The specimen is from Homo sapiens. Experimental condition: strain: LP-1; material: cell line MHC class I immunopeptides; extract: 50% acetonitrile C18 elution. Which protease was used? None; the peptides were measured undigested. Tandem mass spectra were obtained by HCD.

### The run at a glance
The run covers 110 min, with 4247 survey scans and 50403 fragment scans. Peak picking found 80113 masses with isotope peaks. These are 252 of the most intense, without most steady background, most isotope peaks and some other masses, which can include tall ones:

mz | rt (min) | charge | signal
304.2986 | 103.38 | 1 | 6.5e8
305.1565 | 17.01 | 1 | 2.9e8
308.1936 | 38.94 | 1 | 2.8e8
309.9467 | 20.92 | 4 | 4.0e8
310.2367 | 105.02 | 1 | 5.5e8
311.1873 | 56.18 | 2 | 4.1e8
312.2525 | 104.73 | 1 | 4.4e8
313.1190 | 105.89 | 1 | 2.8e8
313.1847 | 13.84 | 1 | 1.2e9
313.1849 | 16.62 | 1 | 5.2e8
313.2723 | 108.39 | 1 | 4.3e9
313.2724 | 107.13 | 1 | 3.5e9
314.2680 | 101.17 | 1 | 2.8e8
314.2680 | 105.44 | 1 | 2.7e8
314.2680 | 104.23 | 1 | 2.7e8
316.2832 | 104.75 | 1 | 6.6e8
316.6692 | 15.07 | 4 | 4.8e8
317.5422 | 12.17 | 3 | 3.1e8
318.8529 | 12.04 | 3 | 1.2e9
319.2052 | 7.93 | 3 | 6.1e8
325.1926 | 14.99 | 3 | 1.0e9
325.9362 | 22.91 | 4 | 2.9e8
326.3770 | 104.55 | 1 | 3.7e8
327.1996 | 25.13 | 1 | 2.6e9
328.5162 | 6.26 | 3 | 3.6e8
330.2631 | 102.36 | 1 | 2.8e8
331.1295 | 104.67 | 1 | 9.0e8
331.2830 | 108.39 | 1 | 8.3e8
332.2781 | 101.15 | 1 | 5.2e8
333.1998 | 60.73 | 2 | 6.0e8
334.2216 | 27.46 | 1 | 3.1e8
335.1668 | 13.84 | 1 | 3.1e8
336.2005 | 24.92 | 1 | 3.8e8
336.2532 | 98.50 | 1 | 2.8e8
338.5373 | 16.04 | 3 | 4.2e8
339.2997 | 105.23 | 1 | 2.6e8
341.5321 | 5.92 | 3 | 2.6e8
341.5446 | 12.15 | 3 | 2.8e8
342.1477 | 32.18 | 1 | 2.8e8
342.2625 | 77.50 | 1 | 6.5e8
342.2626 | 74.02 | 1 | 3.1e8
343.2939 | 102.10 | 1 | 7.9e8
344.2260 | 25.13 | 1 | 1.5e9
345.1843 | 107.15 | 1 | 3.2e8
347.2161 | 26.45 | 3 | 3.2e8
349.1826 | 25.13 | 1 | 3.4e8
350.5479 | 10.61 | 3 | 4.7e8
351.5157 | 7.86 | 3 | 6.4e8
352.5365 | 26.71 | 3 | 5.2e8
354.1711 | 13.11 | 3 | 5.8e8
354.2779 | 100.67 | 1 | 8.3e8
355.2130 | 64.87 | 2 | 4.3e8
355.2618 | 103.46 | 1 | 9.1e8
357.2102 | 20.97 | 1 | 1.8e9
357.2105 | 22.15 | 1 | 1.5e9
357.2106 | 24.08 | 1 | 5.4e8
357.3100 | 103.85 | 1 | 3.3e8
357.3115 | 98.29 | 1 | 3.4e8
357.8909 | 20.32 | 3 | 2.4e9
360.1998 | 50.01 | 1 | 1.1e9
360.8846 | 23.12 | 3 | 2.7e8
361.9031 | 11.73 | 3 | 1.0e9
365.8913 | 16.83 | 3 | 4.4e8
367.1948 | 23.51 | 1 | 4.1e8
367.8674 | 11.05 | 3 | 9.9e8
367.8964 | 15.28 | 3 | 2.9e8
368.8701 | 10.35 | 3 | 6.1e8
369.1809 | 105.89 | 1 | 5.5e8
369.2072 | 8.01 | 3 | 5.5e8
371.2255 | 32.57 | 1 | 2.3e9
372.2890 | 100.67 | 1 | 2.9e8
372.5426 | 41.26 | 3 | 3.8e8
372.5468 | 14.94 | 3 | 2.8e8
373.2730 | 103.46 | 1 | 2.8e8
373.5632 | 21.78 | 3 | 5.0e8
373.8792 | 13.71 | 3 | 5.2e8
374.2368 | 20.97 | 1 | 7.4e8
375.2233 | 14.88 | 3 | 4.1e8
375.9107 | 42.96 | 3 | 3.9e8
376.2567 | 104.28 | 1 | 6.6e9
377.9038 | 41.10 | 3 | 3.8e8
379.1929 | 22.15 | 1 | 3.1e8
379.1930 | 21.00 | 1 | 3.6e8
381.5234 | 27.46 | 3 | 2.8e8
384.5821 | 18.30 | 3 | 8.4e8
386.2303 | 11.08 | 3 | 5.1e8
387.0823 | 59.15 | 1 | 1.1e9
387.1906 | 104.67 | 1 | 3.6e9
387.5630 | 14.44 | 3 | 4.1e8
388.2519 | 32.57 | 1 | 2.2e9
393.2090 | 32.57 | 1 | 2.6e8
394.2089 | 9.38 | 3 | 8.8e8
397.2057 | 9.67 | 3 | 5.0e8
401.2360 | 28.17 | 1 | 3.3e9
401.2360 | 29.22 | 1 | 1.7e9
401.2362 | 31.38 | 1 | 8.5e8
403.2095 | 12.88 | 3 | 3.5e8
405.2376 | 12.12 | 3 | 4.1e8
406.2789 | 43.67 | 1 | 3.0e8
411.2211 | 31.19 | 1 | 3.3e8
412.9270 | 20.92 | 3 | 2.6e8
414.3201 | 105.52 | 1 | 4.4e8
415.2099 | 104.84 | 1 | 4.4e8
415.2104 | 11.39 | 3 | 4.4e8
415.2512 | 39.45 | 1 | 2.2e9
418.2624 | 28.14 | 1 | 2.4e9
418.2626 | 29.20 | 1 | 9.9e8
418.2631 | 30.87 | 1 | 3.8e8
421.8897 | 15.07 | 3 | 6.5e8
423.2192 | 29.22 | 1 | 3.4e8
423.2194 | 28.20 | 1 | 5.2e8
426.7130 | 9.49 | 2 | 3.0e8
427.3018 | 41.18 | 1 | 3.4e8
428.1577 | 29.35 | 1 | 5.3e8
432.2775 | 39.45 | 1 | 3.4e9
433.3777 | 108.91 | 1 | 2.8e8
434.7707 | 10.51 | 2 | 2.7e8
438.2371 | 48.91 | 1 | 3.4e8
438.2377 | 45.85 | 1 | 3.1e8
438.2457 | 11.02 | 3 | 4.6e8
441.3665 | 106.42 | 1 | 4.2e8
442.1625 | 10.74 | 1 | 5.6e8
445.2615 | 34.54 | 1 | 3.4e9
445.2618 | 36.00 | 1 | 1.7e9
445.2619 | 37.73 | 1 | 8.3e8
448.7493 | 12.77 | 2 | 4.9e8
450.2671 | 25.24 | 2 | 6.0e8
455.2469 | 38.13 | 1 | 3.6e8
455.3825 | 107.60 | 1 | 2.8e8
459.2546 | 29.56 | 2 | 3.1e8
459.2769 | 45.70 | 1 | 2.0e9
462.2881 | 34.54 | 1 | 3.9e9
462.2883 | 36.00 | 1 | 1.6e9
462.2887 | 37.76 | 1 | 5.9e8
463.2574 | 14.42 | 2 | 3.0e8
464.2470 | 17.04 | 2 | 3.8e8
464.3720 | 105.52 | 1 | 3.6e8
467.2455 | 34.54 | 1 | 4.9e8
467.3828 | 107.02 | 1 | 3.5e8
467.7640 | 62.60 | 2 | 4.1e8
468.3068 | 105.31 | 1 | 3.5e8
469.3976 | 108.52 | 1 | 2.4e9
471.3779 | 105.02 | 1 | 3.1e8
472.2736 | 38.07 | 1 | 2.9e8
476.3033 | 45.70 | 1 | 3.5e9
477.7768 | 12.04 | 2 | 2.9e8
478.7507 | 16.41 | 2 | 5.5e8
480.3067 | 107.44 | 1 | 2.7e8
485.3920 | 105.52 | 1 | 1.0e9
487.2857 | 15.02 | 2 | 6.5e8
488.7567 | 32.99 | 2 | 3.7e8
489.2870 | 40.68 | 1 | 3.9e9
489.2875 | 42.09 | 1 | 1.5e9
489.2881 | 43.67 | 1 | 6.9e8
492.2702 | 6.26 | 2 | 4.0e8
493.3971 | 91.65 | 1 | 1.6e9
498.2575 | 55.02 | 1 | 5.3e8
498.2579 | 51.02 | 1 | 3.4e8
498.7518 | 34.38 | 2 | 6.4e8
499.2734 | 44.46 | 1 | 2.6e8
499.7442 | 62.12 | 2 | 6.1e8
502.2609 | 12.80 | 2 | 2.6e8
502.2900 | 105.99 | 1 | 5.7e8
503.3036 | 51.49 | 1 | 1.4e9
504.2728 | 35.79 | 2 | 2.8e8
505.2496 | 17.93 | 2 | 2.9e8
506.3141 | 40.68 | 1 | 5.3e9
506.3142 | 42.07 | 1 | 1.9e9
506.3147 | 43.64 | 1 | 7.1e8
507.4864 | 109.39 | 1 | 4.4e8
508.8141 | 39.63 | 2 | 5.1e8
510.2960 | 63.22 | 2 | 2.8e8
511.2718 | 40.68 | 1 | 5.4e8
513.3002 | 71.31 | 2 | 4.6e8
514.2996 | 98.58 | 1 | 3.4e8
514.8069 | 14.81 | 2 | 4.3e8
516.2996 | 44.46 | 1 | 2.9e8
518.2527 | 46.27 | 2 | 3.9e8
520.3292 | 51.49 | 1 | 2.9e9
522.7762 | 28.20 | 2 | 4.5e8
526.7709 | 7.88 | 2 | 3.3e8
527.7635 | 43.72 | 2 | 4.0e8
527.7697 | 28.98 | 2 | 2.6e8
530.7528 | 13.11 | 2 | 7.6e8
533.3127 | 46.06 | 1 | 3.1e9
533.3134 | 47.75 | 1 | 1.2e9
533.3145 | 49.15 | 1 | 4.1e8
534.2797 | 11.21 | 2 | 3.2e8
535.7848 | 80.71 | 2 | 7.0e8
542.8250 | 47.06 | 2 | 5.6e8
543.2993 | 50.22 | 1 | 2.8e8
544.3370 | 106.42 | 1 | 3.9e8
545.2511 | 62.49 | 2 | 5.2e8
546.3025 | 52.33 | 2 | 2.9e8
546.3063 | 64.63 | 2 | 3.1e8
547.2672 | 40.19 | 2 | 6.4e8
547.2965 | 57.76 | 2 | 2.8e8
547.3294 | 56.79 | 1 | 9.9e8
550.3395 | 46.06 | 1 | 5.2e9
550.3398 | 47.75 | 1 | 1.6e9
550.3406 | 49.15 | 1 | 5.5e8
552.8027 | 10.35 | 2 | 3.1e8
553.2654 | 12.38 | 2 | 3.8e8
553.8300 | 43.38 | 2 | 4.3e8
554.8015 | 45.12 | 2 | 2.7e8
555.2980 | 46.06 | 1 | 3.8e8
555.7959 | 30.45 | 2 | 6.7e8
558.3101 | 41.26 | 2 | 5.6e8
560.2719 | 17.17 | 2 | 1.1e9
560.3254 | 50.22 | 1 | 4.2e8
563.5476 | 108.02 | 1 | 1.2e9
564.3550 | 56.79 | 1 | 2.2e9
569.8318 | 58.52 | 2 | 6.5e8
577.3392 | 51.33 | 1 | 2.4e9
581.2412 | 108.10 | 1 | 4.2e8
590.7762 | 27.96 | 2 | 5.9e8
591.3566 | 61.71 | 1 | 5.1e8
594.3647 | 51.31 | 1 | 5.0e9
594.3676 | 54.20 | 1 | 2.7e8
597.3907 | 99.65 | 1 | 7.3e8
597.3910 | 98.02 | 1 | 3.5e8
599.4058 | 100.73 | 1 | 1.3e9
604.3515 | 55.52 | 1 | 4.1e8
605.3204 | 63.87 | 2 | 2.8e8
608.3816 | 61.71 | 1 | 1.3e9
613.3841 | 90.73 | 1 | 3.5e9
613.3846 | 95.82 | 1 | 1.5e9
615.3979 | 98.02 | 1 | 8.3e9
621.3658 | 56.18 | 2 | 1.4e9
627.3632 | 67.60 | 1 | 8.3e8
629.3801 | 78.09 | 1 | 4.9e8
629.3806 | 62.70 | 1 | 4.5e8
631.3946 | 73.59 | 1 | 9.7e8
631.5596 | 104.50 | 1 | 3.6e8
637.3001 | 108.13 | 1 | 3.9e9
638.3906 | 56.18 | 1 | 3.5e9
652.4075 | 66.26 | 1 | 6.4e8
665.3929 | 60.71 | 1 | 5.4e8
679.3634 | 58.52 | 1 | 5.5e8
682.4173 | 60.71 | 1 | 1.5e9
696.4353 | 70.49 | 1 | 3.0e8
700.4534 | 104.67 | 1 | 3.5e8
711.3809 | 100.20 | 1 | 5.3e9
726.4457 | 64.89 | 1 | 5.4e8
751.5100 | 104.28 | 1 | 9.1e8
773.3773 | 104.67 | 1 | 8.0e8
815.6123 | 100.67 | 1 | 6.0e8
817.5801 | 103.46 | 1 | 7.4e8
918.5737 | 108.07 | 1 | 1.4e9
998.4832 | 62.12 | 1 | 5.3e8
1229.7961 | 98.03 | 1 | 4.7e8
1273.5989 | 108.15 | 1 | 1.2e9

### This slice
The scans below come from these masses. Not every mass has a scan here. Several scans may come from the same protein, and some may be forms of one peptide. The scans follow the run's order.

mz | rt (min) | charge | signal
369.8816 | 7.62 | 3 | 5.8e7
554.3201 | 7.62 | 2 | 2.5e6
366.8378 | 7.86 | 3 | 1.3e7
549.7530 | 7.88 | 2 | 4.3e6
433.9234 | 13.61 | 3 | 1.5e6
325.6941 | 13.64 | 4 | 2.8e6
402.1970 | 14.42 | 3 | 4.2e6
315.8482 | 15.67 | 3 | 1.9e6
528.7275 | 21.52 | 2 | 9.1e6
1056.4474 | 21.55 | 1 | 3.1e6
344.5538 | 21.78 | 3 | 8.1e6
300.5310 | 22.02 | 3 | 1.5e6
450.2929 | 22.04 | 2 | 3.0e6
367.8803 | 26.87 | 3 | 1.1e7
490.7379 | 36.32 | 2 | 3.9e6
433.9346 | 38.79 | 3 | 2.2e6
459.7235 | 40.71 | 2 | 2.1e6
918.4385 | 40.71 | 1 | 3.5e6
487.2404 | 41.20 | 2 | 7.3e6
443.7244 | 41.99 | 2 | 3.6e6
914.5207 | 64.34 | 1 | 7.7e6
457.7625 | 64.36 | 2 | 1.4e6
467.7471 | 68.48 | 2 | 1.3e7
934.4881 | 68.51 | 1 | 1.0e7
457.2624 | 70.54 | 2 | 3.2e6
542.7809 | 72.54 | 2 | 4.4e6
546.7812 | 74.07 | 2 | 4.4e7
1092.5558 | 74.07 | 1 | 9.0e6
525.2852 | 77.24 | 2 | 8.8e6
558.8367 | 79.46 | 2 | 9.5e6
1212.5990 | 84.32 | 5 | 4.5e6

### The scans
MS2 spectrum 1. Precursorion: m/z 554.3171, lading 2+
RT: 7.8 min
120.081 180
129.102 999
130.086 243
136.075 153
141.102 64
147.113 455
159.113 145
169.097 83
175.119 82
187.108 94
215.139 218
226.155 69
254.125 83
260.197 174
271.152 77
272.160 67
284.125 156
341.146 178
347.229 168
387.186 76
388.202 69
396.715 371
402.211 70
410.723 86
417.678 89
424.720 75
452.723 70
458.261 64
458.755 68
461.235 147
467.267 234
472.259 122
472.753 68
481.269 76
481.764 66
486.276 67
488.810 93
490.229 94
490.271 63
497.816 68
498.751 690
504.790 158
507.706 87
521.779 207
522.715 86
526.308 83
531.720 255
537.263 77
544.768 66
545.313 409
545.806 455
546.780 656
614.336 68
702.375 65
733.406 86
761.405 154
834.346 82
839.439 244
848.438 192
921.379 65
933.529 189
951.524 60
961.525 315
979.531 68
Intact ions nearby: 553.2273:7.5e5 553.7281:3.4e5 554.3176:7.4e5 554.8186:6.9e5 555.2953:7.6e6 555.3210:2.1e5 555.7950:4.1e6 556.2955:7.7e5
Possible peptides:
- RSKNQFSLK - secure, 99%
Source protein: Immunoglobulin heavy variable 4-30-2 (IGHV4-30-2, A0A087WSY4)
What each peak is: 147.113 y1; 260.197 y2; 347.229 y3; 951.524 y8; 486.276 b4; 614.336 b5; 761.405 b6; 848.438 b7; 424.720 b7²⁺; 961.525 b8; 481.269 b8²⁺; 129.102 y1-H2O; 130.086 y1-NH3; 472.259 b8-H2O²⁺; 472.753 b8-NH3²⁺; 733.406 a6; 933.529 a8; 545.313 precursor-H2O²⁺; 545.806 precursor-NH3²⁺; 120.081 Imm-F

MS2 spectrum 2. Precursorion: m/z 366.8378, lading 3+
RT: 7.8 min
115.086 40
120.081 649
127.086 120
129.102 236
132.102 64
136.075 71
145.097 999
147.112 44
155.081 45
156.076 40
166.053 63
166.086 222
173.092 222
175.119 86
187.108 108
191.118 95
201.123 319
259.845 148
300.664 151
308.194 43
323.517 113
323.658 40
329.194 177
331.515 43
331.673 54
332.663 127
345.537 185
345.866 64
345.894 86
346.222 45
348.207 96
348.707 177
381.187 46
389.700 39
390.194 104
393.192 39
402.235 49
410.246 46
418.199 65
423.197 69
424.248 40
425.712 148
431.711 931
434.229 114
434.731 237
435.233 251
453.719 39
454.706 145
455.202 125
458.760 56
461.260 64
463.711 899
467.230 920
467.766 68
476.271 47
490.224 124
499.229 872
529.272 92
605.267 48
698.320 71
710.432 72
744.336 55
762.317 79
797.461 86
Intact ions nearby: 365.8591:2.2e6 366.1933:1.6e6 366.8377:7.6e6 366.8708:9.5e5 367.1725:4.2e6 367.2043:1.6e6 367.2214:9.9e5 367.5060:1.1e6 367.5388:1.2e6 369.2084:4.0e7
Possible peptides:
- TAFDRDRAM[+15.9949] - secure, 99%
Source protein: E3 ubiquitin-protein ligase TRIP12 (TRIP12, Q14669)
What each peak is: 166.053 y1; 393.192 y3; 332.663 y5²⁺; 463.711 y7²⁺; 499.229 y8²⁺; 173.092 b2; 431.711 b7²⁺; 467.230 b8²⁺; 329.194 y3-CH4SO; 300.664 y5-CH4SO²⁺; 323.658 y5-H2O²⁺; 762.317 y6-NH3; 454.706 y7-H2O²⁺; 455.202 y7-NH3²⁺; 490.224 y8-H2O²⁺; 155.081 b2-H2O; 423.197 b7-NH3²⁺; 145.097 a2; 120.081 Imm-F

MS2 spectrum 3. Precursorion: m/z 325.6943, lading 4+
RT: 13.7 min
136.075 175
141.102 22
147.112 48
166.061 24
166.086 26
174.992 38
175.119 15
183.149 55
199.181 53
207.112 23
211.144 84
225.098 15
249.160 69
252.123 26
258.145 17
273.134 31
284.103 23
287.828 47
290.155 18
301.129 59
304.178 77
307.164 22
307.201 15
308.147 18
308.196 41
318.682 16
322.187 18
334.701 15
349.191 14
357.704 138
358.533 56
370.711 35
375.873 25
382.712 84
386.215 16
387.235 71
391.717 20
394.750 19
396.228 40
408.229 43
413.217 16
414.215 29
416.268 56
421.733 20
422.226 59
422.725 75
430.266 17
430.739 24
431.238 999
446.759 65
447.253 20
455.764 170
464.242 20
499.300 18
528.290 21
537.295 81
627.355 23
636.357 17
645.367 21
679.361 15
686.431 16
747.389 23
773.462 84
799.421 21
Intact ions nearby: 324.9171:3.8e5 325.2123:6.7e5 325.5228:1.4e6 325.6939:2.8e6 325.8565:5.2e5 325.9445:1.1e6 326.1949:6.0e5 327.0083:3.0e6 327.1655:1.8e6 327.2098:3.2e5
Possible peptides:
- LIYHSARAIQK - secure, 99%
Source protein: Endoplasmic reticulum-Golgi intermediate compartment protein 3 (ERGIC3, Q9Y282)
What each peak is: 147.112 y1; 686.431 y6; 773.462 y7; 387.235 y7²⁺; 455.764 y8²⁺; 304.178 y8³⁺; 537.295 y9²⁺; 358.533 y9³⁺; 396.228 y10³⁺; 258.145 y2-NH3; 446.759 y8-H2O²⁺; 447.253 y8-NH3²⁺; 528.290 y9-H2O²⁺; 199.181 a2; 386.215 internal SARA; 414.215 internal IYH; 136.075 Imm-Y

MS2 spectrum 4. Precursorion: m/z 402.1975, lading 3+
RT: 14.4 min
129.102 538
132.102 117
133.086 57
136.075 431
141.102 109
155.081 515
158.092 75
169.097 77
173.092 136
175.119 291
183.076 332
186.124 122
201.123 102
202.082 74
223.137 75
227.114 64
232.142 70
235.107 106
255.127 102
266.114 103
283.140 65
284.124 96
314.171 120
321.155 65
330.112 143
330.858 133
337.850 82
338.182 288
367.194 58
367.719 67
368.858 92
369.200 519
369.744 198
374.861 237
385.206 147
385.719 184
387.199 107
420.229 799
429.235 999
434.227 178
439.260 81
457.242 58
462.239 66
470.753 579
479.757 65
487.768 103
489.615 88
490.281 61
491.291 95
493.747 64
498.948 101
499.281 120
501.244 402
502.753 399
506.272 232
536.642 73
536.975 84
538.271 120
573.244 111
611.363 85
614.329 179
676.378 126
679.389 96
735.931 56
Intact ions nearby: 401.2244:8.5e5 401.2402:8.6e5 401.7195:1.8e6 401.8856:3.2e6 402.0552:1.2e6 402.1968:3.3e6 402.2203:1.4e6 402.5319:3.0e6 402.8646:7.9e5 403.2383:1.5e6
Possible peptides:
- EAM[+15.9949]SRIYYR - secure, 99%
Source protein: Ras-related protein Rab-24 (RAB24, Q969Q5)
What each peak is: 175.119 y1; 338.182 y2; 501.244 y3; 614.329 y4; 385.719 y5²⁺; 429.235 y6²⁺; 502.753 y7²⁺; 538.271 y8²⁺; 158.092 y1-NH3; 321.155 y2-NH3; 420.229 y6-H2O²⁺; 470.753 y7-CH4SO²⁺; 493.747 y7-H2O²⁺; 506.272 y8-CH4SO²⁺; 183.076 b2-H2O; 284.124 b3-CH4SO; 330.112 b3-H2O; 573.244 b5-H2O; 173.092 a2; 136.075 Imm-Y

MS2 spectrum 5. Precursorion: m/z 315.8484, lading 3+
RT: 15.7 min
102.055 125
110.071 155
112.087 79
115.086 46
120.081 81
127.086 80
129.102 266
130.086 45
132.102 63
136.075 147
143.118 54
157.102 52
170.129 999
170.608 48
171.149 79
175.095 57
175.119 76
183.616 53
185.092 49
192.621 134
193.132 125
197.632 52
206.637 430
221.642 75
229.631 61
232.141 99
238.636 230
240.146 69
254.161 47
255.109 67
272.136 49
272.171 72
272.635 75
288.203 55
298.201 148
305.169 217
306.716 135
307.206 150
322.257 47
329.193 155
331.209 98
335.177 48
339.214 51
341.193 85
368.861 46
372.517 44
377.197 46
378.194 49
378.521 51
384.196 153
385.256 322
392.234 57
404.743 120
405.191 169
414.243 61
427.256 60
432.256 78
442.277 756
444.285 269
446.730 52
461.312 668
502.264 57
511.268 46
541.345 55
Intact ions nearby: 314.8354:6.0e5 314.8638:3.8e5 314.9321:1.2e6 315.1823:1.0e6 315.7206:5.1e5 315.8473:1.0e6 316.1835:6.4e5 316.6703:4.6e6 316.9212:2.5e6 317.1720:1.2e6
Possible peptides:
- M[+15.9949]RTVGPRL - probable, 90%
Source protein: Eukaryotic translation initiation factor 4 gamma 2 (EIF4G2, P78344)
What each peak is: 132.102 y1; 288.203 y2; 385.256 y3; 193.132 y3²⁺; 442.277 y4; 221.642 y4²⁺; 541.345 y5; 405.191 b3; 240.146 b2-CH4SO; 341.193 b3-CH4SO; 272.136 b5-H2O²⁺; 272.635 b5-NH3²⁺; 377.197 a3; 414.243 internal RTVG; 112.087 Imm-R-NH3

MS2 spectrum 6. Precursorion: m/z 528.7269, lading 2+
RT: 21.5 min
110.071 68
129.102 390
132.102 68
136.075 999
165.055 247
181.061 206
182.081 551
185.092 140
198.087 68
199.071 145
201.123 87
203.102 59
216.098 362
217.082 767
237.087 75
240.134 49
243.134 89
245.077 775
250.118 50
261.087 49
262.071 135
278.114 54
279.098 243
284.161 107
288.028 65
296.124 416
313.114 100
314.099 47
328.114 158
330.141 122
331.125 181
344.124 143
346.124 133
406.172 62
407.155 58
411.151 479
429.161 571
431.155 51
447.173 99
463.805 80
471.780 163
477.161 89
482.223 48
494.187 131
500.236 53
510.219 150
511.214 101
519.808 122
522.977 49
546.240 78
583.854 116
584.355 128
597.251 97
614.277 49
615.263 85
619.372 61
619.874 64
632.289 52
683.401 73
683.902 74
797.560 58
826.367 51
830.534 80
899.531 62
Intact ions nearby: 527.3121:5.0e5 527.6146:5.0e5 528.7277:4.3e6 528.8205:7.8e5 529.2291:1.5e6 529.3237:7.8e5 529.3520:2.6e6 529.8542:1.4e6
Possible peptides:
- DETTVSQNY - secure, 99%
Source protein: Protein transport protein Sec16A (SEC16A, O15027)
What each peak is: 182.081 y1; 296.124 y2; 511.214 y4; 245.077 b2; 346.124 b3; 447.173 b4; 546.240 b5; 278.114 y2-H2O; 279.098 y2-NH3; 406.172 y3-H2O; 407.155 y3-NH3; 494.187 y4-NH3; 328.114 b3-H2O; 429.161 b4-H2O; 615.263 b6-H2O; 217.082 a2; 185.092 internal TT-H2O; 198.087 internal SQ-H2O; 201.123 internal TV; 203.102 internal TT; 216.098 internal SQ; 330.141 internal SQN; 136.075 Imm-Y

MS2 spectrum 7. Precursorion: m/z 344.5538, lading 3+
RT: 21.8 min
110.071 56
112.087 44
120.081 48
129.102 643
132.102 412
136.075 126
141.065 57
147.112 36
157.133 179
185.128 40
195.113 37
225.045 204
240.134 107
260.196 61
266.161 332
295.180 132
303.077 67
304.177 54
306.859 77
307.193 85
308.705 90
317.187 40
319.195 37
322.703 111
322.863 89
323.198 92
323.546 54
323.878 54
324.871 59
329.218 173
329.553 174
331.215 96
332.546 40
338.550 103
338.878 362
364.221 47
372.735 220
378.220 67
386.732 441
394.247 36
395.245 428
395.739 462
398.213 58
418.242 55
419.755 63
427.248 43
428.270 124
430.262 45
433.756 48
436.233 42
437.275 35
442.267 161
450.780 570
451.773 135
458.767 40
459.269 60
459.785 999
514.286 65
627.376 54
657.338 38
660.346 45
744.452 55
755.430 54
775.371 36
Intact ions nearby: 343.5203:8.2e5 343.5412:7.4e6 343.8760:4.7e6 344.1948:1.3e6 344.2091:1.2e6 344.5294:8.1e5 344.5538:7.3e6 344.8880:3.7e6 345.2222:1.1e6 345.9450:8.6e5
Possible peptides:
- RFARLQKL - secure, 99%
Source protein: 3-hydroxy-3-methylglutaryl-coenzyme A reductase (HMGCR, P04035)
What each peak is: 132.102 y1; 260.196 y2; 304.177 b2; 266.161 b4²⁺; 322.703 b5²⁺; 386.732 b6²⁺; 450.780 b7²⁺; 514.286 b4-NH3; 627.376 b5-NH3; 755.430 b6-NH3; 378.220 b6-NH3²⁺; 442.267 b7-NH3²⁺; 338.550 precursor-H2O³⁺; 338.878 precursor-NH3³⁺; 112.087 Imm-R-NH3; 120.081 Imm-F

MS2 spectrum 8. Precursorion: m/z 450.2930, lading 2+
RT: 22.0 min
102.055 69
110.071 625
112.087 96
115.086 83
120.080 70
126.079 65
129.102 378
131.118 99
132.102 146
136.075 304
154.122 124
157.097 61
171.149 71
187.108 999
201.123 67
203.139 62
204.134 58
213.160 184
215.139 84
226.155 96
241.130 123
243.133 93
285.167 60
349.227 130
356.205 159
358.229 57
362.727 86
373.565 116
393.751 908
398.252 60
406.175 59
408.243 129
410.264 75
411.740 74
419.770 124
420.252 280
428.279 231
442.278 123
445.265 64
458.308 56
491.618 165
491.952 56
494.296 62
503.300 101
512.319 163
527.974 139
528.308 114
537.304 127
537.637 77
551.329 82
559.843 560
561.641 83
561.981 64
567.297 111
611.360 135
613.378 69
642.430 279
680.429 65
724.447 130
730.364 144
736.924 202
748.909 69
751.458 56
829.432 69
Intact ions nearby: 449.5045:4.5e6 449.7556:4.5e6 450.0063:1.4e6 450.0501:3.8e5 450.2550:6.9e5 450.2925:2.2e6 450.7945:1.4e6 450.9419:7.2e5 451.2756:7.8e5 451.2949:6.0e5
Possible peptides:
- TRAIVRAL - probable, 85%
Source protein: Leucine-rich repeat-containing protein 41 (LRRC41, Q15345)
What each peak is: 132.102 y1; 203.139 y2; 458.308 y4; 642.430 y6; 442.278 b4; 349.227 b6²⁺; 241.130 b2-NH3; 751.458 b7-NH3; 112.087 Imm-R-NH3

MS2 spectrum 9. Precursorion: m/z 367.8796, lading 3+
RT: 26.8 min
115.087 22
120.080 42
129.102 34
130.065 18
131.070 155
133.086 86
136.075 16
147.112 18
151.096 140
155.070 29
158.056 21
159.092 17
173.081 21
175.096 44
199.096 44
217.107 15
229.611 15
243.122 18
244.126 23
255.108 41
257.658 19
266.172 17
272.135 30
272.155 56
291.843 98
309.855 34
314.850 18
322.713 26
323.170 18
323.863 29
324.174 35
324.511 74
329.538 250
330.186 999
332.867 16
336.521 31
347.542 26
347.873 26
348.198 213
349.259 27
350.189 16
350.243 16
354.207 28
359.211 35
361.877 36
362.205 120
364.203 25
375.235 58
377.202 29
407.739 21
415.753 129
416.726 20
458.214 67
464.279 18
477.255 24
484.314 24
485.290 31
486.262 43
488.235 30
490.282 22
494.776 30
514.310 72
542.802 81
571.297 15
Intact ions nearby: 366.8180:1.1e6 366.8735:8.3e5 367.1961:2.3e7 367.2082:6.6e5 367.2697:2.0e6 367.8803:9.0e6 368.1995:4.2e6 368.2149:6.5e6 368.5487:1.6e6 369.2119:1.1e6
Possible peptides:
- DRWIRSRL - favoured, 80%
Source protein: Valine--tRNA ligase (VARS1, P26640), if the peptide is right
What each peak is: 375.235 y3; 266.172 y4²⁺; 322.713 y5²⁺; 415.753 y6²⁺; 329.538 y7³⁺; 272.135 b2; 458.214 b3; 229.611 b3²⁺; 571.297 b4; 364.203 b5²⁺; 514.310 y4-NH3; 257.658 y4-NH3²⁺; 485.290 y7-NH3²⁺; 255.108 b2-NH3; 477.255 b7-NH3²⁺; 361.877 precursor-H2O³⁺; 362.205 precursor-NH3³⁺; 159.092 Imm-W

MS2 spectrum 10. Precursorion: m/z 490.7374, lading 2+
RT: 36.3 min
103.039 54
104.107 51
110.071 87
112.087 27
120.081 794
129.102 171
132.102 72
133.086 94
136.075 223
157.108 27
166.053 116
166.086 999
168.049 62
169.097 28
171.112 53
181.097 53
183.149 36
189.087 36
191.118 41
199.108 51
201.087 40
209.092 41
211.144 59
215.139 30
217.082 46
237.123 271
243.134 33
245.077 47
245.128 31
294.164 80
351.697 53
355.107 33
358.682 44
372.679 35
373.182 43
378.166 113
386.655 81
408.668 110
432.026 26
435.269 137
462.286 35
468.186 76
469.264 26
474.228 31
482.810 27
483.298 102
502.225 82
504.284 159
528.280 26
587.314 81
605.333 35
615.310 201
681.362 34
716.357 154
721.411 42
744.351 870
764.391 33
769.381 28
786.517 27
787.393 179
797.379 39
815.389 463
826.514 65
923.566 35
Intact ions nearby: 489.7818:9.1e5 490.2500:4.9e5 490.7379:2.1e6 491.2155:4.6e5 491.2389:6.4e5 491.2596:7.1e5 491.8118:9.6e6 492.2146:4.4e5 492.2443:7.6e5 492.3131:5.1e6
Possible peptides:
- SERELEAF - secure, 99%
Source protein: HAUS augmin-like complex subunit 3 (HAUS3, Q68CZ6)
What each peak is: 166.086 y1; 237.123 y2; 764.391 y6; 217.082 b2; 373.182 b3; 502.225 b4; 615.310 b5; 744.351 b6; 372.679 b6²⁺; 815.389 b7; 797.379 b7-H2O; 189.087 a2; 474.228 a4; 587.314 a5; 716.357 a6; 787.393 a7; 201.087 internal EA; 215.139 internal EL-CO; 243.134 internal EL; 528.280 internal EREL; 112.087 Imm-R-NH3; 120.081 Imm-F

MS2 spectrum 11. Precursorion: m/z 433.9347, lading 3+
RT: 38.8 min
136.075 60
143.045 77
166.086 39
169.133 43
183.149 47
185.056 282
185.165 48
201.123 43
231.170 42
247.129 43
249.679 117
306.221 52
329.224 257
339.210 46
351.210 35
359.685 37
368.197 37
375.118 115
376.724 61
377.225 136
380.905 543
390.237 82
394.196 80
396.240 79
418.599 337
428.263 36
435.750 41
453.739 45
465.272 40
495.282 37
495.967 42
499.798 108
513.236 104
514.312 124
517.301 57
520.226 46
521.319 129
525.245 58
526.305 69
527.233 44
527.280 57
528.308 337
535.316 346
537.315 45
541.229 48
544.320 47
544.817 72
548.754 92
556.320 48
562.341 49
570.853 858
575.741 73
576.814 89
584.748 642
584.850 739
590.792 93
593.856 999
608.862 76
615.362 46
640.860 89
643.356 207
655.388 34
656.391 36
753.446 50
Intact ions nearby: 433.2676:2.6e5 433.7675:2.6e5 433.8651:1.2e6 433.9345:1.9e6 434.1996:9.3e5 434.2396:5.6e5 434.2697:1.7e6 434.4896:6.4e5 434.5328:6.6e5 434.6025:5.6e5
Possible peptides:
- LPRFEARKAVL - secure, 99%
Source protein: Valine--tRNA ligase (VARS1, P26640)
What each peak is: 231.170 y2; 329.224 y6²⁺; 593.856 y10²⁺; 396.240 y10³⁺; 514.312 b4; 643.356 b5; 435.750 b7²⁺; 499.798 b8²⁺; 535.316 b9²⁺; 584.850 b10²⁺; 183.149 a2; 615.362 a5; 428.263 precursor-NH3³⁺

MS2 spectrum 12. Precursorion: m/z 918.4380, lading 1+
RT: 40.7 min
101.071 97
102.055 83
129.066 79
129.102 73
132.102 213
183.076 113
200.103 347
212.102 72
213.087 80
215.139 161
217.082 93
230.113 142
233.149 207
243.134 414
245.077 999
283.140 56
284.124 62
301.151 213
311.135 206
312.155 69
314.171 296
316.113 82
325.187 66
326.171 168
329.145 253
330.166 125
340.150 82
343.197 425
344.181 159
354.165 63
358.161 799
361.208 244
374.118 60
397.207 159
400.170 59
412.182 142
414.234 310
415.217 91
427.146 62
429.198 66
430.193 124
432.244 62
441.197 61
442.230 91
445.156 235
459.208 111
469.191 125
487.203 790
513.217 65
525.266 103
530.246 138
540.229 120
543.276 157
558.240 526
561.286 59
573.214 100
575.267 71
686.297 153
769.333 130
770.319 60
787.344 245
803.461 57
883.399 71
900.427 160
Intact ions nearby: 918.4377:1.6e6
Possible peptides:
- DEIEAQTL - secure, 99%
Source protein: Anion exchange protein 2 (SLC4A2, P04920)
What each peak is: 132.102 y1; 233.149 y2; 361.208 y3; 432.244 y4; 561.286 y5; 245.077 b2; 358.161 b3; 487.203 b4; 558.240 b5; 686.297 b6; 787.344 b7; 215.139 y2-H2O; 343.197 y3-H2O; 414.234 y4-H2O; 415.217 y4-NH3; 543.276 y5-H2O; 469.191 b4-H2O; 540.229 b5-H2O; 769.333 b7-H2O; 770.319 b7-NH3; 217.082 a2; 330.166 a3; 459.208 a4; 530.246 a5; 900.427 precursor-H2O; 200.103 internal AQ; 212.102 internal QT-H2O; 230.113 internal QT; 243.134 internal EI; 283.140 internal AQT-H2O; 301.151 internal AQT; 311.135 internal EAQ-H2O; 314.171 internal IEA; 329.145 internal EAQ; 430.193 internal EAQT; 442.230 internal IEAQ; 101.071 Imm-Q; 102.055 Imm-E

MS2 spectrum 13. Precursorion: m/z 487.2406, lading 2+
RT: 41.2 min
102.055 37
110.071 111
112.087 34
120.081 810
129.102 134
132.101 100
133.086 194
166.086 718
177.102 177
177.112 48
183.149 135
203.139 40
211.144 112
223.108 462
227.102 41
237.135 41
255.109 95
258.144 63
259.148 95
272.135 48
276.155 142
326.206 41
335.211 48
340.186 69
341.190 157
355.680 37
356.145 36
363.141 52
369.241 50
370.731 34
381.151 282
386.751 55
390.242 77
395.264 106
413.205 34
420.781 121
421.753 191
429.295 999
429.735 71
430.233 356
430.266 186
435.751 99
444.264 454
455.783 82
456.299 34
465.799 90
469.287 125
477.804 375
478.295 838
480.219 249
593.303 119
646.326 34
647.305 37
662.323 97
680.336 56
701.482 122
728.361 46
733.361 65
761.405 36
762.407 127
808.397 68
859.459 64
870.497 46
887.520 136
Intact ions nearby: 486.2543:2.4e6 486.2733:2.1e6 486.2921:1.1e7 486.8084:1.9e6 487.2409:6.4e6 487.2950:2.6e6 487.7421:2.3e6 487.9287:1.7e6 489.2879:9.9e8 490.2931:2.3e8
Possible peptides:
- NEHVLSAGF - secure, 99%
Source protein: Serine/threonine-protein phosphatase 6 regulatory ankyrin repeat subunit C (ANKRD52, Q8NB46)
What each peak is: 166.086 y1; 223.108 y2; 381.151 b3; 480.219 b4; 593.303 b5; 680.336 b6; 808.397 b8; 363.141 b3-H2O; 662.323 b6-H2O; 733.361 b7-H2O; 102.055 Imm-E; 110.071 Imm-H; 120.081 Imm-F

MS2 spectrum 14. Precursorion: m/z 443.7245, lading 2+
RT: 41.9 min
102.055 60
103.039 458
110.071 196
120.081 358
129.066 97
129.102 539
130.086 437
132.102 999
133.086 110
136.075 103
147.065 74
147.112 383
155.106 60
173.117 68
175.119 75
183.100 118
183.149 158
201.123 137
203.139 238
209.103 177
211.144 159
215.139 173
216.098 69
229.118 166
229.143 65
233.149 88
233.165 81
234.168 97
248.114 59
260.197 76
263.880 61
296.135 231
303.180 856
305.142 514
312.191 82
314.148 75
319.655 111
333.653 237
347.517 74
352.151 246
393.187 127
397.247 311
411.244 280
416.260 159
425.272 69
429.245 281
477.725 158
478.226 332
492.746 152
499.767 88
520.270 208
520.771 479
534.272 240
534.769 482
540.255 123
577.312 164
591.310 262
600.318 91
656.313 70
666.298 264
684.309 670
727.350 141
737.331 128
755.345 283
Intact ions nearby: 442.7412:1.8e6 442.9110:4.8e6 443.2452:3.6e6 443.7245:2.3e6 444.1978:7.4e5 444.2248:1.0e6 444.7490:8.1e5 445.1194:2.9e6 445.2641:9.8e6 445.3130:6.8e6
Possible peptides:
- HASPFSGAL - secure, 99%
Source protein: Protein transport protein Sec16A (SEC16A, O15027)
What each peak is: 132.102 y1; 203.139 y2; 591.310 y6; 209.103 b2; 296.135 b3; 393.187 b4; 540.255 b5; 314.148 b6²⁺; 684.309 b7; 755.345 b8; 305.142 b6-H2O²⁺; 666.298 b7-H2O; 333.653 b7-H2O²⁺; 737.331 b8-H2O; 656.313 a7; 727.350 a8; 216.098 internal SGA; 110.071 Imm-H; 120.081 Imm-F

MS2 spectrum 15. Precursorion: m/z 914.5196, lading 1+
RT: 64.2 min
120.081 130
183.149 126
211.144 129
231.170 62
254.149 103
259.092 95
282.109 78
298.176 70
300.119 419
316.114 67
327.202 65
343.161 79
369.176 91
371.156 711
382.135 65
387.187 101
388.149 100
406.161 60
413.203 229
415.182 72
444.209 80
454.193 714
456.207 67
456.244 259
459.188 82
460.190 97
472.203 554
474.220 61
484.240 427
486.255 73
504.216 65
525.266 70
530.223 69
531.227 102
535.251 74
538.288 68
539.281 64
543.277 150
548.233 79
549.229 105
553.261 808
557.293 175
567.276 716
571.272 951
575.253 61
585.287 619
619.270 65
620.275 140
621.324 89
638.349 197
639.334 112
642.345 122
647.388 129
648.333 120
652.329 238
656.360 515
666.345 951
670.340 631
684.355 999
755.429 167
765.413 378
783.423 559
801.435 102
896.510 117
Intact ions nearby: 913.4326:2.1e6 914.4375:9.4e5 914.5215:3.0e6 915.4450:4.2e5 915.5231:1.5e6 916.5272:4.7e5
Possible peptides:
- LPSDATVVL - secure, 99%
Source protein: Lysosome-associated membrane glycoprotein 1 (LAMP1, P11279)
What each peak is: 231.170 y2; 801.435 y8; 211.144 b2; 298.176 b3; 413.203 b4; 484.240 b5; 585.287 b6; 684.355 b7; 783.423 b8; 567.276 b6-H2O; 666.345 b7-H2O; 765.413 b8-H2O; 183.149 a2; 456.244 a5; 557.293 a6; 656.360 a7; 755.429 a8; 896.510 precursor-H2O; 282.109 internal PSD-H2O; 300.119 internal PSD; 371.156 internal PSDA; 387.187 internal DATV; 472.203 internal PSDAT; 571.272 internal PSDATV

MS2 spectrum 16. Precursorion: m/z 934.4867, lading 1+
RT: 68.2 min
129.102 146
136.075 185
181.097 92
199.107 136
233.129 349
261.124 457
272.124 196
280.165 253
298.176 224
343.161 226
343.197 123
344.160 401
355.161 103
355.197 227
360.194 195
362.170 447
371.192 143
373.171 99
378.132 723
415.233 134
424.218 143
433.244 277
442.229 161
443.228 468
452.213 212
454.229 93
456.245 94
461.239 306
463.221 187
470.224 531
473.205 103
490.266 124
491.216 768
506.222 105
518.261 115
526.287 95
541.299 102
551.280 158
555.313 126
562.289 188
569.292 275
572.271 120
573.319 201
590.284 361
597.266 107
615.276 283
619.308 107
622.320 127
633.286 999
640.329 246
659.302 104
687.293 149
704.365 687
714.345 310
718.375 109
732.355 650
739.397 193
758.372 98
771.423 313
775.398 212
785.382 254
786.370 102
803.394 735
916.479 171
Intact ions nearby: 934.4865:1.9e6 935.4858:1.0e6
Possible peptides:
- YPTVGDVAL - secure, 98%
Source protein: GPI-anchor transamidase component PIGU (PIGU, Q9H490)
What each peak is: 573.319 y6; 771.423 y8; 261.124 b2; 362.170 b3; 461.239 b4; 518.261 b5; 633.286 b6; 732.355 b7; 803.394 b8; 456.245 y5-H2O; 555.313 y6-H2O; 443.228 b4-H2O; 615.276 b6-H2O; 714.345 b7-H2O; 785.382 b8-H2O; 233.129 a2; 433.244 a4; 490.266 a5; 704.365 a7; 775.398 a8; 916.479 precursor-H2O; 181.097 internal PT-H2O; 199.107 internal PT; 272.124 internal VGD; 280.165 internal PTV-H2O; 298.176 internal PTV; 343.161 internal GDVA; 355.197 internal PTVG; 371.192 internal VGDV; 373.171 internal TVGD; 470.224 internal PTVGD; 569.292 internal PTVGDV; 136.075 Imm-Y

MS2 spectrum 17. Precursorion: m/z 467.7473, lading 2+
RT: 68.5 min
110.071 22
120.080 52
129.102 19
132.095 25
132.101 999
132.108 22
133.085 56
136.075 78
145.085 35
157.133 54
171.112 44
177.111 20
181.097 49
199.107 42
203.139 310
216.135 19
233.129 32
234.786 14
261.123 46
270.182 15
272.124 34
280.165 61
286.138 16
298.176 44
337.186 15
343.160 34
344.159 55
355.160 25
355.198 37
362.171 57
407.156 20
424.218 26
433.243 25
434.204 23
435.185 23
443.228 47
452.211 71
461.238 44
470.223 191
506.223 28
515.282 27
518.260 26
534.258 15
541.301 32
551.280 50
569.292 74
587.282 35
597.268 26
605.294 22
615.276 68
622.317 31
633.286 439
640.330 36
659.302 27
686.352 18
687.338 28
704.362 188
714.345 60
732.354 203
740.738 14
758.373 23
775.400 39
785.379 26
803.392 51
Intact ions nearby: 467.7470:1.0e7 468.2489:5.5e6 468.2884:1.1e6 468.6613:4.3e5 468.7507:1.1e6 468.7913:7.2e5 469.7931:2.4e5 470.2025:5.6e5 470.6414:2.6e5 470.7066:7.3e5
Same neutral mass as scan 16, at another charge and at about the same time. Recurring here: that scan's b2, b3, b4, b5, b6, b7 and b8.
Possible peptides:
- YPTVGDVAL - probable, 95%
Source protein: GPI-anchor transamidase component PIGU (PIGU, Q9H490)
What each peak is: 132.101 y1; 203.139 y2; 261.123 b2; 362.171 b3; 461.238 b4; 518.260 b5; 633.286 b6; 732.354 b7; 803.392 b8; 344.159 b3-H2O; 443.228 b4-H2O; 615.276 b6-H2O; 714.345 b7-H2O; 785.379 b8-H2O; 233.129 a2; 433.243 a4; 605.294 a6; 704.362 a7; 775.400 a8; 171.112 internal VA; 181.097 internal PT-H2O; 199.107 internal PT; 272.124 internal VGD; 280.165 internal PTV-H2O; 286.138 internal DVA; 298.176 internal PTV; 343.160 internal GDVA; 355.198 internal PTVG; 470.223 internal PTVGD; 569.292 internal PTVGDV; 136.075 Imm-Y

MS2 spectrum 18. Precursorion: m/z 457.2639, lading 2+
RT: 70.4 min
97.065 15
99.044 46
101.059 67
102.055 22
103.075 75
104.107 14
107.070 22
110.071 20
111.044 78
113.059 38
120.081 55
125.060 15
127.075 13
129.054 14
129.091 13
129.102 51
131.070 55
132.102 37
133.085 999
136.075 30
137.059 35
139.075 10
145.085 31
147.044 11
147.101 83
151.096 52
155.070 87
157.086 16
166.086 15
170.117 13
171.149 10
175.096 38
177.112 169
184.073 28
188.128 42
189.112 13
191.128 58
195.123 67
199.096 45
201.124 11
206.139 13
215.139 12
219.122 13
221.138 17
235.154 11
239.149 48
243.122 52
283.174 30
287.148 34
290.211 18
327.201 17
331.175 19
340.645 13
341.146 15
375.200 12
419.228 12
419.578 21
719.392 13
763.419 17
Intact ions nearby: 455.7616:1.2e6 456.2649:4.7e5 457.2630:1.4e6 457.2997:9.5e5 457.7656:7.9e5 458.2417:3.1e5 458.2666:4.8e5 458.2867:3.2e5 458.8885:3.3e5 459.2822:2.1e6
Possible peptides: no peptide assigned

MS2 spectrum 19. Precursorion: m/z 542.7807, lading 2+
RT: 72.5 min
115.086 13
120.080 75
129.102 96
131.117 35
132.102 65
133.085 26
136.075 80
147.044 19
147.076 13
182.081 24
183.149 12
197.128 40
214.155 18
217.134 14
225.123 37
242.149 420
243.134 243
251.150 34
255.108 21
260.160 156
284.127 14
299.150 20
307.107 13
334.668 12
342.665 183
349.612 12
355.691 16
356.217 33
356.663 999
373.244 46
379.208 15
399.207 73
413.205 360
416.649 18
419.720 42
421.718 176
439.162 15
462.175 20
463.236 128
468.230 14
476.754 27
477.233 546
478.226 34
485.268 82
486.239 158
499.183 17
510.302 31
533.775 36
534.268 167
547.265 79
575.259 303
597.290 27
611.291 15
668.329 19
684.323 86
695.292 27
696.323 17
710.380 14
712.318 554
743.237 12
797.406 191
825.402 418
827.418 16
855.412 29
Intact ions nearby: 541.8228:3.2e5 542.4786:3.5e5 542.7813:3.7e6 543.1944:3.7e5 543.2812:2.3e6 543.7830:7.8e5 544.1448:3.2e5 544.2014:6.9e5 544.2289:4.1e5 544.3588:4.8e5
Possible peptides:
- DRCSIHLQL - secure, 99%
Source protein: Valine--tRNA ligase (VARS1, P26640)
What each peak is: 132.102 y1; 260.160 y2; 373.244 y3; 510.302 y4; 485.268 y8²⁺; 462.175 b4; 575.259 b5; 712.318 b6; 356.663 b6²⁺; 825.402 b7; 413.205 b7²⁺; 477.233 b8²⁺; 242.149 y2-H2O; 243.134 y2-NH3; 356.217 y3-NH3; 476.754 y8-NH3²⁺; 255.108 b2-NH3; 695.292 b6-NH3; 468.230 b8-H2O²⁺; 547.265 a5; 684.323 a6; 797.406 a7; 533.775 precursor-H2O²⁺; 534.268 precursor-NH3²⁺; 251.150 internal IH; 379.208 internal HLQ

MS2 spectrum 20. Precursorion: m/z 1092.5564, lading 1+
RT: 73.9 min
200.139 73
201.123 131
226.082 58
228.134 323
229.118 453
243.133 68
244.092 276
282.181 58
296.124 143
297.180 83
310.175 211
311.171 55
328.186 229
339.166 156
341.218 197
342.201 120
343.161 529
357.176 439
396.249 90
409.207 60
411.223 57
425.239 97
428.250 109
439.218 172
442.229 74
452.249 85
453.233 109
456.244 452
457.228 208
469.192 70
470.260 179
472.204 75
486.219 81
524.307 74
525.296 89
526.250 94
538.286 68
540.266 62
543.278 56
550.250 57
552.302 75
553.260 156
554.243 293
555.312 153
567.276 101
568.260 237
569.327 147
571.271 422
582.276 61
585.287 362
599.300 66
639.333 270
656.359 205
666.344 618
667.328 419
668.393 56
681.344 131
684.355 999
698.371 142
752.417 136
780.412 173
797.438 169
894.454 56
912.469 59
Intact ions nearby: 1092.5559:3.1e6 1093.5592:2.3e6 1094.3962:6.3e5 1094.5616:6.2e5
Possible peptides:
- EVVENLLNY - secure, 99%
Source protein: Glucocorticoid receptor (NR3C1, P04150)
What each peak is: 296.124 y2; 409.207 y3; 229.118 b2; 328.186 b3; 457.228 b4; 571.271 b5; 684.355 b6; 797.438 b7; 439.218 b4-H2O; 553.260 b5-H2O; 554.243 b5-NH3; 666.344 b6-H2O; 667.328 b6-NH3; 780.412 b7-NH3; 894.454 b8-NH3; 201.123 a2; 543.278 a5; 656.359 a6; 200.139 internal NL-CO; 226.082 internal EN-H2O; 228.134 internal NL; 244.092 internal EN; 339.166 internal ENL-H2O; 341.218 internal NLL; 343.161 internal VEN; 357.176 internal ENL; 442.229 internal VVEN; 456.244 internal VENL; 470.260 internal ENLL

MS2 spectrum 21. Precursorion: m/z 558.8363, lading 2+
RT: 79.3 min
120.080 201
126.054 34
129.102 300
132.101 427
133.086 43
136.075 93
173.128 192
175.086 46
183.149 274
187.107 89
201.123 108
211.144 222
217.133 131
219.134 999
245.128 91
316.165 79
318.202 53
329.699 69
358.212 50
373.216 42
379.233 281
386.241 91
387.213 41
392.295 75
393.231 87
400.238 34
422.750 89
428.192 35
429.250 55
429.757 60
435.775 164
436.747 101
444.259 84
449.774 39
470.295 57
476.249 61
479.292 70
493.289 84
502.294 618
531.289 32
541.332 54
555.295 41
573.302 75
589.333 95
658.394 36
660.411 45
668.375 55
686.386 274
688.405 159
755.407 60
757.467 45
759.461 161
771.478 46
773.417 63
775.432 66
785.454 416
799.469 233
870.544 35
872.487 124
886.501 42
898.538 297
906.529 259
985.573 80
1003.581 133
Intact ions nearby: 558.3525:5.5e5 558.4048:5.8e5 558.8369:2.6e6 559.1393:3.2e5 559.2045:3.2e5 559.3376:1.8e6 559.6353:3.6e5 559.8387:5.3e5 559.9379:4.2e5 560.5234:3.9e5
Possible peptides:
- LPFAKEIVSL - secure, 99%
Source protein: Pre-mRNA cleavage complex 2 protein Pcf11 (PCF11, O94913)
What each peak is: 132.101 y1; 219.134 y2; 318.202 y3; 759.461 y7; 906.529 y8; 1003.581 y9; 502.294 y9²⁺; 211.144 b2; 358.212 b3; 429.250 b4; 686.386 b6; 799.469 b7; 400.238 b7²⁺; 898.538 b8; 449.774 b8²⁺; 985.573 b9; 493.289 b9²⁺; 201.123 y2-H2O; 668.375 b6-H2O; 183.149 a2; 658.394 a6; 771.478 a7; 870.544 a8; 187.107 internal VS; 217.133 internal PF-CO; 245.128 internal PF; 316.165 internal PFA; 444.259 internal PFAK; 470.295 internal KEIV; 476.249 internal FAKE; 573.302 internal PFAKE; 120.080 Imm-F

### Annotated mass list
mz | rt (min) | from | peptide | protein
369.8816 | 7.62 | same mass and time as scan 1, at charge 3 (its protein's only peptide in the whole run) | RSKNQFSLK | IGHV4-30-2 (rests on one peptide)
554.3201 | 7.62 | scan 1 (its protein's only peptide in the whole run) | RSKNQFSLK | IGHV4-30-2 (rests on one peptide)
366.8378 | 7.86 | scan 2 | TAFDRDRAM[+15.9949] | TRIP12
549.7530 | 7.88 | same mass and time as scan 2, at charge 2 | TAFDRDRAM[+15.9949] | TRIP12
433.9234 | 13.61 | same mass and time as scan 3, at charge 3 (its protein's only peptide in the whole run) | LIYHSARAIQK | ERGIC3 (rests on one peptide)
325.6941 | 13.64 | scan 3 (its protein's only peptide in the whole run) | LIYHSARAIQK | ERGIC3 (rests on one peptide)
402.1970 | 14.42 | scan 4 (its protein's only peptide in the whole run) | EAM[+15.9949]SRIYYR | RAB24 (rests on one peptide)
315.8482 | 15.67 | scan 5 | M[+15.9949]RTVGPRL | EIF4G2
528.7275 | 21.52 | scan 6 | DETTVSQNY | SEC16A
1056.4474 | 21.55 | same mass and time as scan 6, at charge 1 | DETTVSQNY | SEC16A
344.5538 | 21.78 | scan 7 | RFARLQKL | HMGCR
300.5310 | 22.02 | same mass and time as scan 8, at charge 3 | TRAIVRAL | LRRC41
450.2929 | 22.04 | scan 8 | TRAIVRAL | LRRC41
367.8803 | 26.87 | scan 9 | DRWIRSRL (uncertain) | VARS1, if the peptide is right
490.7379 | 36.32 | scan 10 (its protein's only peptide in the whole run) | SERELEAF | HAUS3 (rests on one peptide)
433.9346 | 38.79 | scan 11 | LPRFEARKAVL | VARS1
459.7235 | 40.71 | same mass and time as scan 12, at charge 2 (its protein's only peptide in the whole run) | DEIEAQTL | SLC4A2 (rests on one peptide)
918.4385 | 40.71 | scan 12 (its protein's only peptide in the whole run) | DEIEAQTL | SLC4A2 (rests on one peptide)
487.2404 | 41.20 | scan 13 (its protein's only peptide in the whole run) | NEHVLSAGF | ANKRD52 (rests on one peptide)
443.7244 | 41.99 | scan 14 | HASPFSGAL | SEC16A
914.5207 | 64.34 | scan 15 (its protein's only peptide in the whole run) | LPSDATVVL | LAMP1 (rests on one peptide)
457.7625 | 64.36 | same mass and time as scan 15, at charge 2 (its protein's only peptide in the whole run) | LPSDATVVL | LAMP1 (rests on one peptide)
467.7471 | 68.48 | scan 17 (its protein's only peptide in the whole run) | YPTVGDVAL | PIGU (rests on one peptide)
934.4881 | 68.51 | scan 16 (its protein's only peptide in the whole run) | YPTVGDVAL | PIGU (rests on one peptide)
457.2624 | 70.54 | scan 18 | unassigned | -
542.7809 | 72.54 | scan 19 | DRCSIHLQL | VARS1
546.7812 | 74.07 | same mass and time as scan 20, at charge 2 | EVVENLLNY | NR3C1
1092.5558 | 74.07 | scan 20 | EVVENLLNY | NR3C1
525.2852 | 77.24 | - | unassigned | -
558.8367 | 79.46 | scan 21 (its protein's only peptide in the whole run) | LPFAKEIVSL | PCF11 (rests on one peptide)
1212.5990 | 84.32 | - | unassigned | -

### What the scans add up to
- Scans 6 and 14: 2 peptides of Protein transport protein Sec16A (SEC16A, O15027). These scans cover residues 120-128 and 576-584 of its 2357 residues.
- Scans 11 and 19: 2 peptides of Valine--tRNA ligase (VARS1, P26640). These scans cover residues 631-641 and 1183-1191 of its 1264 residues. Scan 9 may belong here too.